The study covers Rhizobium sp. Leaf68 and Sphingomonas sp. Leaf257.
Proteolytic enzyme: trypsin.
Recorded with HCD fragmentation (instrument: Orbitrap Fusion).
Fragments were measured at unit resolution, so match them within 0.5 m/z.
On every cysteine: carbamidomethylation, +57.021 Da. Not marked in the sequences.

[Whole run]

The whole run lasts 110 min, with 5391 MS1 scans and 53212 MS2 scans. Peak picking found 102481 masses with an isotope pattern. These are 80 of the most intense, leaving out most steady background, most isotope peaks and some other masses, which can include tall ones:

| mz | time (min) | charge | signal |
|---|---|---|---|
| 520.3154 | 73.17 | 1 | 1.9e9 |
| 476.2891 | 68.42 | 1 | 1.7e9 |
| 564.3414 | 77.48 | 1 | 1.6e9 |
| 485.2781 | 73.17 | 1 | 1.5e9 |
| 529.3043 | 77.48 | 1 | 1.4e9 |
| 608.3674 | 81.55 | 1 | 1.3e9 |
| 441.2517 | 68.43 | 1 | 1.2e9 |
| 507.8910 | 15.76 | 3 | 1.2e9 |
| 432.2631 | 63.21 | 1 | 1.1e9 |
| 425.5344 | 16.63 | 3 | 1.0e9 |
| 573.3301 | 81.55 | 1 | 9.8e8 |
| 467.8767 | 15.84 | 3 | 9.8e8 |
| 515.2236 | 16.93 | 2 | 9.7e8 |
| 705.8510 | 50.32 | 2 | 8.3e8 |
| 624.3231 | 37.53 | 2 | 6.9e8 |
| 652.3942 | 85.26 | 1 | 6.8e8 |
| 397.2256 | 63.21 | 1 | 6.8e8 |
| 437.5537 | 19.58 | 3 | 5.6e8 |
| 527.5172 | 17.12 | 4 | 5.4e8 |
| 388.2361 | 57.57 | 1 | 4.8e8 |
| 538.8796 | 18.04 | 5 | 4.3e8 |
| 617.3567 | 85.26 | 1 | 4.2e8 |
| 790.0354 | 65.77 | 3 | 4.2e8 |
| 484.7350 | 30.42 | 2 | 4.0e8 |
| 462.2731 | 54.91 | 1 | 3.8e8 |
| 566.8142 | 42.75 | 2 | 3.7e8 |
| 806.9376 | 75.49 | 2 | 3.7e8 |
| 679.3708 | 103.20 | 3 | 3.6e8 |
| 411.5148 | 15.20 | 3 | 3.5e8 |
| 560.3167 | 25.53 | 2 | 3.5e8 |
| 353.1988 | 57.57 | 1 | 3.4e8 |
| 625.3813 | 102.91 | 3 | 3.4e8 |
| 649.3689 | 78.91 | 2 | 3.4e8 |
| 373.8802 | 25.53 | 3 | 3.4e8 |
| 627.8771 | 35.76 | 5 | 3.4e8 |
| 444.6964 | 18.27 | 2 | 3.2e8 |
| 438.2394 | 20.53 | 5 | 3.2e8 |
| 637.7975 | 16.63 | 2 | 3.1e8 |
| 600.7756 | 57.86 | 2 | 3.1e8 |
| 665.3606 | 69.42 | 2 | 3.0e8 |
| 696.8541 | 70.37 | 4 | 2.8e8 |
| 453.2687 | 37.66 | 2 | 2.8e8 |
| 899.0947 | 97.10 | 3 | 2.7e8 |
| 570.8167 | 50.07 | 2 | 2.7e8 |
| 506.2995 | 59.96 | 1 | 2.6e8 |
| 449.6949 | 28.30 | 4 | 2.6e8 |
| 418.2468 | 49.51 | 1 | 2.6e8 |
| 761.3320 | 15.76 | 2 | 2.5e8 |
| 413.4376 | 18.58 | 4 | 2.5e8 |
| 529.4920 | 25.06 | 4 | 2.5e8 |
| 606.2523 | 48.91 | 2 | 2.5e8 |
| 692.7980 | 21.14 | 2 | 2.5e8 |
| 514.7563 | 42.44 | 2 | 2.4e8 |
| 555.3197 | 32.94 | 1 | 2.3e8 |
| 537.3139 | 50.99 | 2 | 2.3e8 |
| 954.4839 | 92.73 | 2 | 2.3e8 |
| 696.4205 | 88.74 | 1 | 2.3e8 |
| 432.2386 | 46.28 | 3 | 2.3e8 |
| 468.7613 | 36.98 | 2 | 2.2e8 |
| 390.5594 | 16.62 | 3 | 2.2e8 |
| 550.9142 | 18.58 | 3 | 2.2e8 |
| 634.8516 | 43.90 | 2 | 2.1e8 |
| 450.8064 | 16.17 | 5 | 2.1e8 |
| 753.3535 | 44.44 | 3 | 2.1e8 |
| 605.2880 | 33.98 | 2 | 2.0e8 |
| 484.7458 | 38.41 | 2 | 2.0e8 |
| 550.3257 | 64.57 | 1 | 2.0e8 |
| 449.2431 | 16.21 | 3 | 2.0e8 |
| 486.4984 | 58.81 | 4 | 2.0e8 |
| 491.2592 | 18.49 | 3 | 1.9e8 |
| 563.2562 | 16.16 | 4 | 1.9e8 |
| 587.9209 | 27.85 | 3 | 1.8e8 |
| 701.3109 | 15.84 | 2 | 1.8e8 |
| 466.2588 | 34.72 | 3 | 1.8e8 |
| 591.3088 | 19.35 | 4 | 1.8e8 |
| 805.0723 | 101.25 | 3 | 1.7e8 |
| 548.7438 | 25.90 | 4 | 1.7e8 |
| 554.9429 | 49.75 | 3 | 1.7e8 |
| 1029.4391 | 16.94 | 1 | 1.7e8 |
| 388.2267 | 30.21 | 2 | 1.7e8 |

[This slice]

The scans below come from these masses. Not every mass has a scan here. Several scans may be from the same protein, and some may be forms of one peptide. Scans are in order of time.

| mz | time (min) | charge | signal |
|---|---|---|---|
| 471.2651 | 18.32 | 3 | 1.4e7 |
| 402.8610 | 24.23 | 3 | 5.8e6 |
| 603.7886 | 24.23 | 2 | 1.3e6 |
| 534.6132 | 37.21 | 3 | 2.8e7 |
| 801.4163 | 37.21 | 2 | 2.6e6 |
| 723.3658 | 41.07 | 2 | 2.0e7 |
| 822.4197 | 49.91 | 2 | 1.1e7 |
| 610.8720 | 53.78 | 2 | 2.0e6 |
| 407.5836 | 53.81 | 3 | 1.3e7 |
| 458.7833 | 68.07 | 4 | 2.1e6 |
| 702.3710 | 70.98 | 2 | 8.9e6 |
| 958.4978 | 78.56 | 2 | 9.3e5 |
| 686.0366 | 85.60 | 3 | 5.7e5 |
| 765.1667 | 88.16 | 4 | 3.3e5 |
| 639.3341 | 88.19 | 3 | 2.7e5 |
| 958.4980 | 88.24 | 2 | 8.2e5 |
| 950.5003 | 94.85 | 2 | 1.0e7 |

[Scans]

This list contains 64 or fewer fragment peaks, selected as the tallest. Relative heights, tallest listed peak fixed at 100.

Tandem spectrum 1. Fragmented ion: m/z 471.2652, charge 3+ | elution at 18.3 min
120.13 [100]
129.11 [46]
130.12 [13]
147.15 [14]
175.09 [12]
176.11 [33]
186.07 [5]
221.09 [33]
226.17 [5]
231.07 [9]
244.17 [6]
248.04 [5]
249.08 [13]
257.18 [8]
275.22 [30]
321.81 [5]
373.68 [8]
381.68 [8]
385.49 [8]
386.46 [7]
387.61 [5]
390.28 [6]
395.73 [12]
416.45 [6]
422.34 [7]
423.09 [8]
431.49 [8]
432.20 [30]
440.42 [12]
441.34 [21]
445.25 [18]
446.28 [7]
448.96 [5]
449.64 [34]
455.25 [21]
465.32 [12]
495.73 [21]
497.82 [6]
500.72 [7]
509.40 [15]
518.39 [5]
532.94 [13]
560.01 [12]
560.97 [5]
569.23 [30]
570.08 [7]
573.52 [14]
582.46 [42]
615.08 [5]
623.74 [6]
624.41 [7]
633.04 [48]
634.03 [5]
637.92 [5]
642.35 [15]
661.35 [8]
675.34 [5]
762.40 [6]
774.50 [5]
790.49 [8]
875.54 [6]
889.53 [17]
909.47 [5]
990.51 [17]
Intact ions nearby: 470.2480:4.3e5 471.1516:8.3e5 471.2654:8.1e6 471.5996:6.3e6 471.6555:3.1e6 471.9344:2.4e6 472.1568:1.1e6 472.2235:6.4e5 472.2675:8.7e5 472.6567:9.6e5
Putative peptide: FTVNRGPHIDKK
Confidence: very strong
Protein: Small ribosomal subunit protein uS10 (rpsJ, A0A147HZQ3, Sphingomonas sanguinis)
Marked peaks: 120.13 F immonium, 129.11 y_1-H2O, 147.15 y_1, 221.09 a_2, 231.07 b_2-H2O, 249.08 b_2, 257.18 y_2-H2O, 275.22 y_2, 390.28 y_3, 445.25 b_4-NH3, 446.28 b_4-NH3 13C, 455.25 b_8²⁺, 465.32 p-H2O³⁺, 532.94 y_9²⁺, 569.23 b_10²⁺, 573.52 y_10-H2O²⁺, 582.46 y_10²⁺, 633.04 y_11²⁺, 675.34 b_6, 909.47 b_8

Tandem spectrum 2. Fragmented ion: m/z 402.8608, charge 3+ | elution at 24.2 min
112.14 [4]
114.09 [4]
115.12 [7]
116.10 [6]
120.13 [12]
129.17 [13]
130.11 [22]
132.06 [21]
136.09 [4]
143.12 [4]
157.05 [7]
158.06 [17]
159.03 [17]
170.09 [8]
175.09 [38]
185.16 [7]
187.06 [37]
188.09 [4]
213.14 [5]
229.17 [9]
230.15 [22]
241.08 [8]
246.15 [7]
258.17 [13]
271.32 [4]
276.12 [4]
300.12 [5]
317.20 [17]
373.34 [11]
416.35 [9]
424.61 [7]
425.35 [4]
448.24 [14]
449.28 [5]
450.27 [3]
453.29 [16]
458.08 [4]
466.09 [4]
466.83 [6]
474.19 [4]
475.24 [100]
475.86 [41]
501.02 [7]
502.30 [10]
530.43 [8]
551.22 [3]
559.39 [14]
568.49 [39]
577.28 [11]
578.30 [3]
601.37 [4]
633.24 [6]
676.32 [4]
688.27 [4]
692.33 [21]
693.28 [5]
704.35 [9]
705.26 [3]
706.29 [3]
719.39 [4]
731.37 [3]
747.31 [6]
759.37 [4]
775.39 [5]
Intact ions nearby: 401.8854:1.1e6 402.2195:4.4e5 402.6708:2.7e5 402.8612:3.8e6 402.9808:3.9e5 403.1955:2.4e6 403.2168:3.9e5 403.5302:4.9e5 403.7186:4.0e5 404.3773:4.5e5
Putative peptide: AWTRDEMAAR
Confidence: very strong
Protein: Succinyl-CoA:3-ketoacid-CoA transferase (NS258_13260, A0A147HR42, Sphingomonas sanguinis)
Marked peaks: 158.06 y_1-NH3, 159.03 W immonium, 175.09 y_1, 229.17 y_2-NH3, 230.15 a_2, 246.15 y_2, 258.17 b_2, 300.12 y_3-NH3, 317.20 y_3, 448.24 y_4, 449.28 y_4 13C, 475.24 y_8²⁺, 559.39 y_9-H2O²⁺, 568.49 y_9²⁺, 577.28 y_5, 578.30 y_5 13C, 692.33 y_6, 693.28 y_6 13C, 759.37 b_6

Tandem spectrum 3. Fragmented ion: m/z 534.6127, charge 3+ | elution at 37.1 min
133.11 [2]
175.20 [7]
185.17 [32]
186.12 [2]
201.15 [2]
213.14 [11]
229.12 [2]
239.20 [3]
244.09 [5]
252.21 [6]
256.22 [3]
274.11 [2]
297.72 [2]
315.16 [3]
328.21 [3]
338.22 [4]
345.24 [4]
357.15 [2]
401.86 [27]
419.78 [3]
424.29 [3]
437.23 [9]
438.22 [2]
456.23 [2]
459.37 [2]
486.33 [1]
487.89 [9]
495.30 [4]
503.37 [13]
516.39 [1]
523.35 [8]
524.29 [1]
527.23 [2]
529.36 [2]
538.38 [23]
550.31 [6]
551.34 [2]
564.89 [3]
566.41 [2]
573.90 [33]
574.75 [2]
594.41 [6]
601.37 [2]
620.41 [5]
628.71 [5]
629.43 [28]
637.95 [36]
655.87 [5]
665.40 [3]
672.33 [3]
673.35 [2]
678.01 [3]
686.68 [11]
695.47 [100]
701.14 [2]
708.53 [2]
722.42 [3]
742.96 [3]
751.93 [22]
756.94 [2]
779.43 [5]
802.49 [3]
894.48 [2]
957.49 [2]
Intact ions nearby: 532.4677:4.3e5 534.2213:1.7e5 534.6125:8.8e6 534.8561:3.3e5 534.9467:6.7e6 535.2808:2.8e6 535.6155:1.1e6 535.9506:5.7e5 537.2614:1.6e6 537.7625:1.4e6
Putative peptide: VLDQATGDIADTARR
Confidence: very strong
Protein: Small ribosomal subunit protein uS10 (rpsJ, A0A147HZQ3, Sphingomonas sanguinis)
Marked peaks: 175.20 y_1, 185.17 a_2, 213.14 b_2, 252.21 y_4²⁺, 328.21 b_3, 345.24 y_6²⁺, 401.86 y_7²⁺, 487.89 y_9²⁺, 503.37 y_4, 538.38 y_10²⁺, 550.31 b_11²⁺, 573.90 y_11²⁺, 637.95 y_12²⁺, 686.68 y_13-H2O²⁺, 695.47 y_13²⁺, 751.93 y_14²⁺, 802.49 y_7

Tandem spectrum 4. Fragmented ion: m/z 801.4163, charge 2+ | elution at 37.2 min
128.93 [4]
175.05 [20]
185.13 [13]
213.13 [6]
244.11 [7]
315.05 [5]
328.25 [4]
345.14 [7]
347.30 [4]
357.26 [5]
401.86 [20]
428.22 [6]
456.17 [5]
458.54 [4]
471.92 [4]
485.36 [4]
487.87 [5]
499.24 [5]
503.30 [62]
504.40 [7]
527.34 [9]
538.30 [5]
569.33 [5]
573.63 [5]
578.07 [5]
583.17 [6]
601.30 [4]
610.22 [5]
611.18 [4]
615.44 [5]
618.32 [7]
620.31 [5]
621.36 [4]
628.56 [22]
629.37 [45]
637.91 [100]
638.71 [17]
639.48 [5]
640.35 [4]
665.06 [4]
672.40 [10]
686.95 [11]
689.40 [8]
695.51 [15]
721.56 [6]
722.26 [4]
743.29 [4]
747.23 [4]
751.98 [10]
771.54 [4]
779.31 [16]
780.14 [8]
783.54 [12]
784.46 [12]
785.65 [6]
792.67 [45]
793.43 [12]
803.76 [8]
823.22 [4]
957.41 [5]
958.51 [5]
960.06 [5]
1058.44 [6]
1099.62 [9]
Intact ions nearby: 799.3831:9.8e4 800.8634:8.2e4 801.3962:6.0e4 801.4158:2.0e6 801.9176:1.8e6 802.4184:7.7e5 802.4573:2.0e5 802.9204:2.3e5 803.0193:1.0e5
The same neutral mass as scan 3, in a different charge state and at about the same time. Recurring here: scan 3's y_1, y_4, y_7²⁺, y_9²⁺, y_10²⁺, y_12²⁺, y_13²⁺ and y_14²⁺.
Putative peptide: VLDQATGDIADTARR
Confidence: very strong
Protein: Small ribosomal subunit protein uS10 (rpsJ, A0A147HZQ3, Sphingomonas sanguinis)
Marked peaks: 175.05 y_1, 185.13 a_2, 213.13 b_2, 328.25 b_3, 401.86 y_7²⁺, 428.22 a_4, 456.17 b_4, 485.36 y_4-H2O, 487.87 y_9²⁺, 499.24 a_5, 503.30 y_4, 504.40 y_4 13C, 527.34 b_5, 538.30 y_10²⁺, 601.30 y_5-NH3, 610.22 b_6-H2O, 618.32 y_5, 628.56 b_6, 637.91 y_12²⁺, 672.40 y_6-NH3, 689.40 y_6, 695.51 y_13²⁺, 751.98 y_14²⁺, 783.54 b_8-NH3, 792.67 p-H2O²⁺, 957.41 y_9-NH3, 1099.62 b_11

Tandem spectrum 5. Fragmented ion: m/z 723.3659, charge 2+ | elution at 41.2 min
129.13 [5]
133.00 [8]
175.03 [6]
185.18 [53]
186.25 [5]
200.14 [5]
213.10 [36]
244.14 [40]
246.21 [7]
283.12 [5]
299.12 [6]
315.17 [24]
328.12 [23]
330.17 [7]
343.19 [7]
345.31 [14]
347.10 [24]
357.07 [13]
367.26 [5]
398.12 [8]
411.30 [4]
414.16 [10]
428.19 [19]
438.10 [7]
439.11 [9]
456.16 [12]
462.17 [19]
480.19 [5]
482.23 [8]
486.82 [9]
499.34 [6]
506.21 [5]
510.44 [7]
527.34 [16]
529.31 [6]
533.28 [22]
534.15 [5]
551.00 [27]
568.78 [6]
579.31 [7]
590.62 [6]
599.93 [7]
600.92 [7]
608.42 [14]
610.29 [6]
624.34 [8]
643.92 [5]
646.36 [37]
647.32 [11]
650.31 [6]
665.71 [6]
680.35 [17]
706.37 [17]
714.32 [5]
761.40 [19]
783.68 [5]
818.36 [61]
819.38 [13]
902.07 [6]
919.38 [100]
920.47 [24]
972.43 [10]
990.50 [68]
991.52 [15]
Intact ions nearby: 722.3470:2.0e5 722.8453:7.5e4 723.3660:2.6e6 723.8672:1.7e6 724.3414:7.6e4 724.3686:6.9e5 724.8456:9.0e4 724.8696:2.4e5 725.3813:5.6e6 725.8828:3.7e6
Compared with scan 3, the neutral mass is about 156.10 Da lighter. The peaks in common include that scan's b_2, b_3 and y_1. Moved by the same mass: scan 3's y_4 to 347.10 (y_3 here), y_7 to 646.36 (y_6 here).
Putative peptide: VLDQATGDIADTAR
Confidence: very strong
Protein: Small ribosomal subunit protein uS10 (rpsJ, A0A147HZQ3, Sphingomonas sanguinis)
Marked peaks: 175.03 y_1, 185.18 a_2, 213.10 b_2, 246.21 y_2, 328.12 b_3, 330.17 y_3-NH3, 347.10 y_3, 428.19 a_4, 438.10 b_4-H2O, 439.11 b_4-NH3, 456.16 b_4, 462.17 y_4, 486.82 y_10-H2O²⁺, 499.34 a_5, 527.34 b_5, 533.28 y_5, 534.15 y_5 13C, 608.42 y_12-H2O²⁺, 610.29 b_6-H2O, 646.36 y_6, 647.32 y_6 13C, 714.32 p-H2O²⁺, 761.40 y_7, 818.36 y_8, 819.38 y_8 13C, 919.38 y_9, 920.47 y_9 13C, 972.43 y_10-H2O, 990.50 y_10, 991.52 y_10 13C

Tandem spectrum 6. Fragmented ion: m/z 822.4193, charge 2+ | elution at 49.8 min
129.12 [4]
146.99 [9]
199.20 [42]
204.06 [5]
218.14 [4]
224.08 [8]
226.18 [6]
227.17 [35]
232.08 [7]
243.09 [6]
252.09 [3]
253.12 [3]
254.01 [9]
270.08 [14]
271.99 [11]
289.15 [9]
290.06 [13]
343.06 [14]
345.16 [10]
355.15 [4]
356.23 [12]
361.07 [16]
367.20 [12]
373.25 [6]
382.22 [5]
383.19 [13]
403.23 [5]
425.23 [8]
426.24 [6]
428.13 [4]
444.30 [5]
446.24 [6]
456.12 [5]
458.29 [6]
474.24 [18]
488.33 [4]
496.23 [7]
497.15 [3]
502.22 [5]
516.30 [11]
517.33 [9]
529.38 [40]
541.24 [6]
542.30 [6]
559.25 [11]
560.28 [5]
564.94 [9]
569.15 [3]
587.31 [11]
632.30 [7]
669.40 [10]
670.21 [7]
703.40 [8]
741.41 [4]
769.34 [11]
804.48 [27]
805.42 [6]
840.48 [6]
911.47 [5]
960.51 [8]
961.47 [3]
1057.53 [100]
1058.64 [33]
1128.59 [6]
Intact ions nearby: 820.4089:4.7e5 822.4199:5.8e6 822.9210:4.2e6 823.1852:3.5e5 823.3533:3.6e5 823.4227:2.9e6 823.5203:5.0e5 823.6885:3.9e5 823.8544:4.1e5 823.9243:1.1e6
Putative peptide: LIECAPGVTADEVAAK
Confidence: very strong
Protein: Succinyl-CoA:3-ketoacid-CoA transferase (NS258_13260, A0A147HR42, Sphingomonas sanguinis)
Marked peaks: 129.12 y_1-H2O, 146.99 y_1, 199.20 a_2, 218.14 y_2, 227.17 b_2, 289.15 y_3, 356.23 b_3, 488.33 a_4, 516.30 b_4, 517.33 y_5, 529.38 y_11²⁺, 559.25 a_5, 564.94 y_12²⁺, 587.31 b_5, 632.30 y_6, 703.40 y_7, 741.41 b_7, 804.48 y_8, 805.42 y_8 13C, 840.48 b_8, 960.51 y_10, 961.47 y_10 13C, 1057.53 y_11, 1058.64 y_11 13C, 1128.59 y_12

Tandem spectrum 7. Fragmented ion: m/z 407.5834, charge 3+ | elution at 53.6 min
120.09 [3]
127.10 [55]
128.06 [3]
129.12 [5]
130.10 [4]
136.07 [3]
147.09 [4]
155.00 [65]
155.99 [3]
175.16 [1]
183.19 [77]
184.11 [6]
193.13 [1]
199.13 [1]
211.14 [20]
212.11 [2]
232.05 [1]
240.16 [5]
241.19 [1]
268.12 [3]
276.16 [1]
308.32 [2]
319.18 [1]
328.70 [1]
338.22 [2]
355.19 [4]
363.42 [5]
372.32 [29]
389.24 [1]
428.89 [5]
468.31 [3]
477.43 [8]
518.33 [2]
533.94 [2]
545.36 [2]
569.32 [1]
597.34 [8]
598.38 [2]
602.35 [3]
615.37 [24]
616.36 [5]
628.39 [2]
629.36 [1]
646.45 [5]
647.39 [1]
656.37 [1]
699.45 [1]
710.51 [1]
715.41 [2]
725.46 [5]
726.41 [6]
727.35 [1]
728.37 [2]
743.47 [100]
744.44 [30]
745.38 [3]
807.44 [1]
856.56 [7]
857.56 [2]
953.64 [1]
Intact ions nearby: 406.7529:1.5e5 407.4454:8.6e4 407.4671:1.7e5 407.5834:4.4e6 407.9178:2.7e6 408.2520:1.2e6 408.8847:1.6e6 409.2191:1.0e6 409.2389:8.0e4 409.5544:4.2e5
Putative peptide: GPIPLPTRIEK
Confidence: very strong
Protein: Small ribosomal subunit protein uS10 (rpsJ, A0A147HZQ3, Sphingomonas sanguinis)
Marked peaks: 127.10 a_2, 129.12 y_1-H2O, 147.09 y_1, 155.00 b_2, 183.19 b_4²⁺, 240.16 a_3, 268.12 b_3, 363.42 y_6-H2O²⁺, 372.32 y_6²⁺, 428.89 y_7²⁺, 468.31 y_8-H2O²⁺, 477.43 y_8²⁺, 646.45 y_5, 647.39 y_5 13C, 725.46 y_6-H2O, 726.41 y_6-NH3, 727.35 y_6-NH3 13C, 743.47 y_6, 744.44 y_6 13C, 856.56 y_7, 857.56 y_7 13C, 953.64 y_8

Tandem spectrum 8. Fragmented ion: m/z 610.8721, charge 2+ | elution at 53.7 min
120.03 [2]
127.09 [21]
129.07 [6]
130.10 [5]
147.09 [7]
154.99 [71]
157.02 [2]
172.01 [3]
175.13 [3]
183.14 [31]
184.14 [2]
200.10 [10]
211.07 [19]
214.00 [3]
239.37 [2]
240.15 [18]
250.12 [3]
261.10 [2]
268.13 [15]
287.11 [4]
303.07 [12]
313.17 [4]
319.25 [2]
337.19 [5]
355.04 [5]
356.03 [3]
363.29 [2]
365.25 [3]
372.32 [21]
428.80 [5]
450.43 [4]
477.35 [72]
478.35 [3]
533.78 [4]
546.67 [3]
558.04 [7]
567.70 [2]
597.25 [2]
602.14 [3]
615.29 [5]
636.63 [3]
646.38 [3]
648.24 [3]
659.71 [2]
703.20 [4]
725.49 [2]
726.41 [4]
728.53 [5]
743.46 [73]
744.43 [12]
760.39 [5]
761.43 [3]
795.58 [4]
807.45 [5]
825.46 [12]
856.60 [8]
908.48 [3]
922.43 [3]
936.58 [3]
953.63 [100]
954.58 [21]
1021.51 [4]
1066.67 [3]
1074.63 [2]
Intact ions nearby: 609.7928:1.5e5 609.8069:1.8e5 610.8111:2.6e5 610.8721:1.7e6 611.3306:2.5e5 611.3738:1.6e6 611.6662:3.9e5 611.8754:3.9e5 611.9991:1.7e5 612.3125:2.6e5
The same neutral mass as scan 7, in a different charge state and at about the same time. The peaks in common include scan 7's y_1, y_5, y_6, y_6²⁺, y_7, y_7²⁺, y_8 and y_8²⁺.
Putative peptide: GPIPLPTRIEK
Confidence: very strong
Protein: Small ribosomal subunit protein uS10 (rpsJ, A0A147HZQ3, Sphingomonas sanguinis)
Marked peaks: 127.09 a_2, 129.07 y_1-H2O, 147.09 y_1, 154.99 b_2, 240.15 a_3, 250.12 b_3-H2O, 268.13 b_3, 337.19 a_4, 365.25 b_4, 372.32 y_6²⁺, 428.80 y_7²⁺, 477.35 y_8²⁺, 478.35 b_5, 646.38 y_5, 725.49 y_6-H2O, 726.41 y_6-NH3, 743.46 y_6, 744.43 y_6 13C, 856.60 y_7, 936.58 y_8-NH3, 953.63 y_8, 954.58 y_8 13C, 1066.67 y_9, 1074.63 b_10

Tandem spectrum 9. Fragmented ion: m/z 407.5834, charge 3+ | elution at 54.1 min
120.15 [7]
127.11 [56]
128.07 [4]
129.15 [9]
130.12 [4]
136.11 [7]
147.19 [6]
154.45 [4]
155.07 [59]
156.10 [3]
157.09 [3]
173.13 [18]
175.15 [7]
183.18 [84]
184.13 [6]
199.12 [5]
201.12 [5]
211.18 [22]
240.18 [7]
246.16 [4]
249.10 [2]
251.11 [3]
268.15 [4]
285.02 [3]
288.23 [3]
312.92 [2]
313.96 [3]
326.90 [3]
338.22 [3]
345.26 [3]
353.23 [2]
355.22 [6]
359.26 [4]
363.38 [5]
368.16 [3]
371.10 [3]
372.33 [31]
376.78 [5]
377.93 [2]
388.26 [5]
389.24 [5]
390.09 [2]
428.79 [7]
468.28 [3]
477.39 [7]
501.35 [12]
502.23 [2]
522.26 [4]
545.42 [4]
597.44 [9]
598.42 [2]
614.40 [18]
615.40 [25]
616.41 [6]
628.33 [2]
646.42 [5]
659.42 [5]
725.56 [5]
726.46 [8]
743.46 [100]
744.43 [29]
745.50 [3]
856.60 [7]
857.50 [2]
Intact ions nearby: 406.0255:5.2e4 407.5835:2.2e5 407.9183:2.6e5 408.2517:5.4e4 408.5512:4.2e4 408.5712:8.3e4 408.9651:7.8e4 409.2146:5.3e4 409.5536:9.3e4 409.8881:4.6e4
The same precursor as scan 7 and at about the same time. Recurring here: that scan's b_3, b_4²⁺, y_1, y_5, y_6, y_6²⁺, y_7 and y_8²⁺.
Putative peptide: GPIPLPTRIEK
Confidence: very strong
Protein: Small ribosomal subunit protein uS10 (rpsJ, A0A147HZQ3, Sphingomonas sanguinis)
Marked peaks: 127.11 a_2, 129.15 y_1-H2O, 147.19 y_1, 155.07 b_2, 183.18 b_4²⁺, 268.15 b_3, 372.33 y_6²⁺, 389.24 y_3, 477.39 y_8²⁺, 545.42 y_4, 646.42 y_5, 743.46 y_6, 744.43 y_6 13C, 856.60 y_7, 857.50 y_7 13C

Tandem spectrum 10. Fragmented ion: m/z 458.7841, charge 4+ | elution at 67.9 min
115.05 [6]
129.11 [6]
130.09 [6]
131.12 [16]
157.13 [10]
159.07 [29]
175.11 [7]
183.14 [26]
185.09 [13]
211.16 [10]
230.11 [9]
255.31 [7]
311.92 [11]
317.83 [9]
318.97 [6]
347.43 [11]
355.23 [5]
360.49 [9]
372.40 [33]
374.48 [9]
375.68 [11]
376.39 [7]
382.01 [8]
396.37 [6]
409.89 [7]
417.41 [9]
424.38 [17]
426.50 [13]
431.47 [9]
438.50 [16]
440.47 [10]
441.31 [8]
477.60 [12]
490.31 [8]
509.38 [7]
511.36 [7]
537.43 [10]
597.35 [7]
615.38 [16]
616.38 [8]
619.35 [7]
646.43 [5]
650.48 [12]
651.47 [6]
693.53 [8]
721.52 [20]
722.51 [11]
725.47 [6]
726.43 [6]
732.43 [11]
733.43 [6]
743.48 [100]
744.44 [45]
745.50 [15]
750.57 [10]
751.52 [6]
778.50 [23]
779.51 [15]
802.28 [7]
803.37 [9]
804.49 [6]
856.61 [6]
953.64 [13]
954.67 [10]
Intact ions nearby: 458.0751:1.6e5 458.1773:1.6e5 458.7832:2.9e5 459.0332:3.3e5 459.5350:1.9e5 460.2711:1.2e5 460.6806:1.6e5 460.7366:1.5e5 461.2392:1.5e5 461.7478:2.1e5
Relative to scan 8, this peptide measures about 611.38 Da heavier. Shared peaks include that scan's y_5, y_6, y_6²⁺, y_7, y_8 and y_8²⁺.
Putative peptide: TGALIRGPIPLPTRIEK
Confidence: strong
Protein: Small ribosomal subunit protein uS10 (rpsJ, A0A147HZQ3, Sphingomonas sanguinis)
Marked peaks: 129.11 y_1-H2O, 131.12 a_2, 159.07 b_2, 230.11 b_3, 372.40 y_6²⁺, 431.47 b_9-H2O²⁺, 440.47 b_9²⁺, 477.60 y_8²⁺, 646.43 y_5, 725.47 y_6-H2O, 726.43 y_6-NH3, 743.48 y_6, 744.44 y_6 13C, 802.28 y_14²⁺, 856.61 y_7, 953.64 y_8, 954.67 y_8 13C

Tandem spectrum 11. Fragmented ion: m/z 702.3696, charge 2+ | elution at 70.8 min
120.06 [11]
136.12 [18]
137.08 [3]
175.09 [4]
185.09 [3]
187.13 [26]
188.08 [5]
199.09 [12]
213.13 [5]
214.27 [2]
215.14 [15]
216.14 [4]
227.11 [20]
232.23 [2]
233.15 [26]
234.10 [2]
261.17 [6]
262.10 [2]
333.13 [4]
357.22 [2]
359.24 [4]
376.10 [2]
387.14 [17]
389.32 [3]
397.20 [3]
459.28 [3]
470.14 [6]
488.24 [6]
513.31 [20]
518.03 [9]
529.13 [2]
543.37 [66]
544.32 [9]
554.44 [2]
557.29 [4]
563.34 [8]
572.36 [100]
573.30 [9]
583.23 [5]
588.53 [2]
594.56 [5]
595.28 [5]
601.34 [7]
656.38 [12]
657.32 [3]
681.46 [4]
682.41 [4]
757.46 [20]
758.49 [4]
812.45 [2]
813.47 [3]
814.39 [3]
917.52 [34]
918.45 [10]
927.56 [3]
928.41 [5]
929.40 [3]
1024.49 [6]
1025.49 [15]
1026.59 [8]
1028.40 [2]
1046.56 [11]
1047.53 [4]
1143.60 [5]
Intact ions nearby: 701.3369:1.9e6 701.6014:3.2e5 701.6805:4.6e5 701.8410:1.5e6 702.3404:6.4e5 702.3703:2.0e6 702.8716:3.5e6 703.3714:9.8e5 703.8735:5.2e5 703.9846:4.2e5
Putative peptide: FIPECTLPLTGR
Confidence: very strong
Protein: Succinyl-CoA:3-ketoacid-CoA transferase (NS258_13260, A0A147HR42, Sphingomonas sanguinis)
Marked peaks: 175.09 y_1, 215.14 y_2-NH3, 232.23 y_2, 233.15 a_2, 261.17 b_2, 333.13 y_3, 543.37 y_5, 544.32 y_5 13C, 563.34 y_10-H2O²⁺, 572.36 y_10²⁺, 656.38 y_6, 657.32 y_6 13C, 757.46 y_7, 758.49 y_7 13C, 917.52 y_8, 918.45 y_8 13C, 1046.56 y_9, 1047.53 y_9 13C, 1143.60 y_10

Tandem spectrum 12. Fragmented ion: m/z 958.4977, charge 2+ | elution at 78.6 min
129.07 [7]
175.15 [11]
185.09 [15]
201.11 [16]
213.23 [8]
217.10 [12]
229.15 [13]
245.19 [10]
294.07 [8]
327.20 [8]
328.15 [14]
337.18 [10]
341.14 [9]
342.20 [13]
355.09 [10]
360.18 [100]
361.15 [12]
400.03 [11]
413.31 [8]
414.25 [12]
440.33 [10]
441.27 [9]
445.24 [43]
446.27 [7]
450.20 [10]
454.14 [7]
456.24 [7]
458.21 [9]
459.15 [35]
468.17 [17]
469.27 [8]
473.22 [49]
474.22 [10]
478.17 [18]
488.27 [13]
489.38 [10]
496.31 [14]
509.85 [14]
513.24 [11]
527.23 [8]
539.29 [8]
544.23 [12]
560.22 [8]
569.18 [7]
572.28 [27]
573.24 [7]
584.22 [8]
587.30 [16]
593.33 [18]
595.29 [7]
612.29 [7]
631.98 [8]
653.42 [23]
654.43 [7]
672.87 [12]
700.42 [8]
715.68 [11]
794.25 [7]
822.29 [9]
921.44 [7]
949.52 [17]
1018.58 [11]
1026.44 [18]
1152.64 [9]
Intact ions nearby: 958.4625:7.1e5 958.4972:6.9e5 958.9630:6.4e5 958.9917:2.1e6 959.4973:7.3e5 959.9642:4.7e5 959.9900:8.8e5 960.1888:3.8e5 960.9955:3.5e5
Putative peptide: MLDIVQPTPQTVDALM[Oxidation]K
Confidence: very strong
Protein: Small ribosomal subunit protein uS10 (rpsJ, A0A147HZQ3, Sphingomonas sanguinis)
Marked peaks: 129.07 y_1-H2O, 217.10 a_2, 245.19 b_2, 294.07 y_2, 342.20 b_3-H2O, 360.18 b_3, 361.15 b_3 13C, 445.24 a_4, 456.24 b_4-NH3, 473.22 b_4, 474.22 b_4 13C, 478.17 y_4, 509.85 y_9²⁺, 544.23 a_5, 560.22 y_10²⁺, 572.28 b_5, 573.24 b_5 13C, 593.33 y_5, 672.87 y_12²⁺, 700.42 b_6, 921.44 y_8, 949.52 p-H2O²⁺, 1018.58 y_9

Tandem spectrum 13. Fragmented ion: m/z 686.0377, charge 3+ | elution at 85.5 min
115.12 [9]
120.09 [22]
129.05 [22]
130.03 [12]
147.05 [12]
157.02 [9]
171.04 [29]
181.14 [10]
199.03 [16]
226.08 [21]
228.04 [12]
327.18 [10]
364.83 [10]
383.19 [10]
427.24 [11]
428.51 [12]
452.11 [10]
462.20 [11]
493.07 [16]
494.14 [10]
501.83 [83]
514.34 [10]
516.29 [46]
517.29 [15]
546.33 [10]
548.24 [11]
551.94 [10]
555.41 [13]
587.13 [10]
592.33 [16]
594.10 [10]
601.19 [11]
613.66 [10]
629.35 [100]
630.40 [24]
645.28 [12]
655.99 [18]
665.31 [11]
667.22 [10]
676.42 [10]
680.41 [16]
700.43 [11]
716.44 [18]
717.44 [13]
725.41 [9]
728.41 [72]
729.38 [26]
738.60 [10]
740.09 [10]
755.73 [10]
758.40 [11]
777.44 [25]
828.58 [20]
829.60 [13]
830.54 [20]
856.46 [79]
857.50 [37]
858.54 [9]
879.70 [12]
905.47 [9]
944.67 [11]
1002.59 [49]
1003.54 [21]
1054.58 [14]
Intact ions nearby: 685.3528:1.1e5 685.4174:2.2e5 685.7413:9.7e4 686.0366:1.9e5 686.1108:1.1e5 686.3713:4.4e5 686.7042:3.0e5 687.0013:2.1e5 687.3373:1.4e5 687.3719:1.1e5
Putative peptide: RMLDIVQPTPQTVDALMK
Confidence: very strong
Protein: Small ribosomal subunit protein uS10 (rpsJ, A0A147HZQ3, Sphingomonas sanguinis)
Marked peaks: 129.05 a_1 or y_1-H2O, 147.05 y_1, 364.83 b_6²⁺, 383.19 b_3-H2O, 462.20 y_4, 501.83 y_9²⁺, 516.29 b_4, 517.29 b_4 13C, 629.35 b_5, 630.40 b_5 13C, 665.31 y_12²⁺, 676.42 y_6, 700.43 a_6, 728.41 b_6, 729.38 b_6 13C, 777.44 y_7, 828.58 y_15²⁺, 856.46 b_7, 857.50 b_7 13C, 905.47 y_8, 1002.59 y_9, 1003.54 y_9 13C, 1054.58 b_9

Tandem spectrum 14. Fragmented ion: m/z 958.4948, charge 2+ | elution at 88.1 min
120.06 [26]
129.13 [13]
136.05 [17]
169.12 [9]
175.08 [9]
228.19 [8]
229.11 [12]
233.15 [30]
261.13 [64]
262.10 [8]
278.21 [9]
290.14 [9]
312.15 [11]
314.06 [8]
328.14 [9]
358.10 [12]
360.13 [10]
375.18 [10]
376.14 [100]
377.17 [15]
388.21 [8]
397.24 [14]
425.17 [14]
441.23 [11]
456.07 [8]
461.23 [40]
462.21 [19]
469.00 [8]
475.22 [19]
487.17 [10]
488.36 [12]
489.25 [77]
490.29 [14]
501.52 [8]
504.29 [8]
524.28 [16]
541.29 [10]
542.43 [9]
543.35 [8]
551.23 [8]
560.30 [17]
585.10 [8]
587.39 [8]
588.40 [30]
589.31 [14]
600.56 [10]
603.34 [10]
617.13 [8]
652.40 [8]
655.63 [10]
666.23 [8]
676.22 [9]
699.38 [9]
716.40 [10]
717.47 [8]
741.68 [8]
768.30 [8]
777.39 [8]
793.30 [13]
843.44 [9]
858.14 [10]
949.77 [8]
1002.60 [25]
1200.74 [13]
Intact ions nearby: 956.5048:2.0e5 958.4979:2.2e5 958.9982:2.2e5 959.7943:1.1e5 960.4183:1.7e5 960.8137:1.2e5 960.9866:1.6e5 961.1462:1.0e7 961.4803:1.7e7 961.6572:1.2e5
Against scan 13, this peptide measures about 140.12 Da lighter. The peaks in common include that scan's y_6, y_7 and y_9. Shifted by that mass: scan 13's b_4 to 376.14 (b_3 here), b_5 to 489.25 (b_4 here), b_6 to 588.40 (b_5 here), b_7 to 716.40 (b_6 here).
Putative peptide: M[Oxidation]LDIVQPTPQTVDALMK
Confidence: very strong
Protein: Small ribosomal subunit protein uS10 (rpsJ, A0A147HZQ3, Sphingomonas sanguinis)
Marked peaks: 120.06 a_1, 129.13 y_1-H2O, 233.15 a_2, 261.13 b_2, 278.21 y_2, 358.10 b_3-H2O, 376.14 b_3, 377.17 b_3 13C, 461.23 a_4, 489.25 b_4, 490.29 b_4 13C, 560.30 a_5 or y_5-NH3, 588.40 b_5, 589.31 b_5 13C, 676.22 y_6, 699.38 b_6-NH3, 716.40 b_6, 777.39 y_7, 949.77 p-H2O²⁺, 1002.60 y_9, 1200.74 y_11

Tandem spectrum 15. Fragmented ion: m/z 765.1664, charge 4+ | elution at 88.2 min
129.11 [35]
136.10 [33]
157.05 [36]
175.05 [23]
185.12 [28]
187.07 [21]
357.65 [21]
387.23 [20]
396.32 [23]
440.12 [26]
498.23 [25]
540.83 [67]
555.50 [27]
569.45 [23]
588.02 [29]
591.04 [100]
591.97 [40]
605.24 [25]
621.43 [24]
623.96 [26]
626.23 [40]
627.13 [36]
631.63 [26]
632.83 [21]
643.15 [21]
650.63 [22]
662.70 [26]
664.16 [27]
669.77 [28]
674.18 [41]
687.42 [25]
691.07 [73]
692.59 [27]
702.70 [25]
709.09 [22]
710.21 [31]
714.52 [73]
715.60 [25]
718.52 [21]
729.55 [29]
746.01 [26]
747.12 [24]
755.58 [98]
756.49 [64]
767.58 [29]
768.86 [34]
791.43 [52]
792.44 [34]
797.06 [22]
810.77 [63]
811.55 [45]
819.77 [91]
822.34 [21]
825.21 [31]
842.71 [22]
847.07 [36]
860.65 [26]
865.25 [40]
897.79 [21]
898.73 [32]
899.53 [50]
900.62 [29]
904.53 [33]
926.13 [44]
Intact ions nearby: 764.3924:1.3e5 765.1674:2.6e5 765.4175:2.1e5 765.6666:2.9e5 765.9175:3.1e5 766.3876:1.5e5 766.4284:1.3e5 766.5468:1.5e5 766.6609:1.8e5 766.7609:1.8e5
Putative peptide: ALDAAHIVLTDSGGVQEEAPALGKPVLVMR
Confidence: very strong
Protein: UDP-N-acetylglucosamine 2-epimerase (non-hydrolyzing) (wecB, A0A7Y7QTZ8, Sphingomonas sanguinis)
Marked peaks: 157.05 a_2 or y_1-H2O, 175.05 y_1, 185.12 b_2, 396.32 b_8²⁺, 591.04 y_11²⁺, 691.07 y_13²⁺, 714.52 y_6, 715.60 y_6 13C, 755.58 y_14²⁺, 791.43 b_8, 792.44 b_8 13C, 819.77 y_15²⁺, 842.71 y_7, 897.79 y_17²⁺, 899.53 y_8, 900.62 y_8 13C, 904.53 b_9, 926.13 y_18²⁺

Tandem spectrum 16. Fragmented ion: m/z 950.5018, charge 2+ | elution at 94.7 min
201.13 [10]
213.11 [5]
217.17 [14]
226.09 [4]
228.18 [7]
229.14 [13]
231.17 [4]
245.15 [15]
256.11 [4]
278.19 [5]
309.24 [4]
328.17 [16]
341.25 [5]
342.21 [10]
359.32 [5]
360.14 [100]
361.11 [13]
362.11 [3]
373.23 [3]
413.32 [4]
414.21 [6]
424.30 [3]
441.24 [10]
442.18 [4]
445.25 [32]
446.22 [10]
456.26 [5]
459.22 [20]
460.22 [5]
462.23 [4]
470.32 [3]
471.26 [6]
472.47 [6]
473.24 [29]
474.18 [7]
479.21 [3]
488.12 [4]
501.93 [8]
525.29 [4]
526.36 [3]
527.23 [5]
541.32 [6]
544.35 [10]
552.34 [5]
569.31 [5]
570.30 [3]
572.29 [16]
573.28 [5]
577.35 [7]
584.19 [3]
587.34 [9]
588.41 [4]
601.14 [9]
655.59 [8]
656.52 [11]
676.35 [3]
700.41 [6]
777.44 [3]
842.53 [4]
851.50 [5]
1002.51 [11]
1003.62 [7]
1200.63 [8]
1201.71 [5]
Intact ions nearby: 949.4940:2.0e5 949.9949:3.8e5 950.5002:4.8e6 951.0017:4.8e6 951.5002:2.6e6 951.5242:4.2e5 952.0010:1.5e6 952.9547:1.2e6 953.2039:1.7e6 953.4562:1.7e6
Compared with scan 14, this peptide measures about 15.99 Da lighter. The peaks in common include that scan's y_2, y_6, y_7, y_9 and y_11. Shifted by that mass: scan 14's b_2 to 245.15, b_3 to 360.14, b_4 to 473.24, b_5 to 572.29, b_6 to 700.41.
Putative peptide: MLDIVQPTPQTVDALMK
Confidence: very strong
Protein: Small ribosomal subunit protein uS10 (rpsJ, A0A147HZQ3, Sphingomonas sanguinis)
Marked peaks: 217.17 a_2, 245.15 b_2, 278.19 y_2, 342.21 b_3-H2O, 360.14 b_3, 361.11 b_3 13C, 373.23 y_3-H2O, 445.25 a_4 or y_4-NH3, 462.23 y_4, 473.24 b_4, 474.18 b_4 13C, 501.93 y_9²⁺, 544.35 a_5, 552.34 y_10²⁺, 572.29 b_5, 573.28 b_5 13C, 577.35 y_5, 601.14 y_11²⁺, 676.35 y_6, 700.41 b_6, 777.44 y_7, 1002.51 y_9, 1003.62 y_9 13C, 1200.63 y_11, 1201.71 y_11 13C

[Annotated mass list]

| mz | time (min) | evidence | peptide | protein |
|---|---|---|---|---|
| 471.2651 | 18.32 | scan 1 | FTVNRGPHIDKK | rpsJ |
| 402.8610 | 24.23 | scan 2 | AWTRDEMAAR | Succinyl-CoA:3-ketoacid-CoA transferase (A0A147HR42) |
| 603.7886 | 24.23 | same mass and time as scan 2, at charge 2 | AWTRDEMAAR | Succinyl-CoA:3-ketoacid-CoA transferase (A0A147HR42) |
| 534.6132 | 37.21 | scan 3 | VLDQATGDIADTARR | rpsJ |
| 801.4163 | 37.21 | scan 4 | VLDQATGDIADTARR | rpsJ |
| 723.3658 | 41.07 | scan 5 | VLDQATGDIADTAR | rpsJ |
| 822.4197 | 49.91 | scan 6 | LIECAPGVTADEVAAK | Succinyl-CoA:3-ketoacid-CoA transferase (A0A147HR42) |
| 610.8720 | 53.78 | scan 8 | GPIPLPTRIEK | rpsJ |
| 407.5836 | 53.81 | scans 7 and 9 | GPIPLPTRIEK | rpsJ |
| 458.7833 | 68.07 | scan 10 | TGALIRGPIPLPTRIEK | rpsJ |
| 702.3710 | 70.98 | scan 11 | FIPECTLPLTGR | Succinyl-CoA:3-ketoacid-CoA transferase (A0A147HR42) |
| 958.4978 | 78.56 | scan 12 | MLDIVQPTPQTVDALM[Oxidation]K | rpsJ |
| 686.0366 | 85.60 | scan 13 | RMLDIVQPTPQTVDALMK | rpsJ |
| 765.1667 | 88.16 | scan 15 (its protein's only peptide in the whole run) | ALDAAHIVLTDSGGVQEEAPALGKPVLVMR | wecB (rests on one peptide) |
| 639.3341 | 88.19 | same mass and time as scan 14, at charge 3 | M[Oxidation]LDIVQPTPQTVDALMK | rpsJ |
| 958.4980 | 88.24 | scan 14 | M[Oxidation]LDIVQPTPQTVDALMK | rpsJ |
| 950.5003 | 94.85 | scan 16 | MLDIVQPTPQTVDALMK | rpsJ |

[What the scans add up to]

- Scans 1, 3, 4, 5, 7, 8, 9, 10, 12, 13, 14 and 16: 7 peptides of Small ribosomal subunit protein uS10 (rpsJ, A0A147HZQ3, Sphingomonas sanguinis). These scans cover residues 16-59 and 71-88 of its 102 residues.
- Scans 2, 6 and 11: 3 peptides of Succinyl-CoA:3-ketoacid-CoA transferase (NS258_13260, A0A147HR42, Sphingomonas sanguinis). These scans cover residues 2-11, 154-165 and 189-204 of its 211 residues.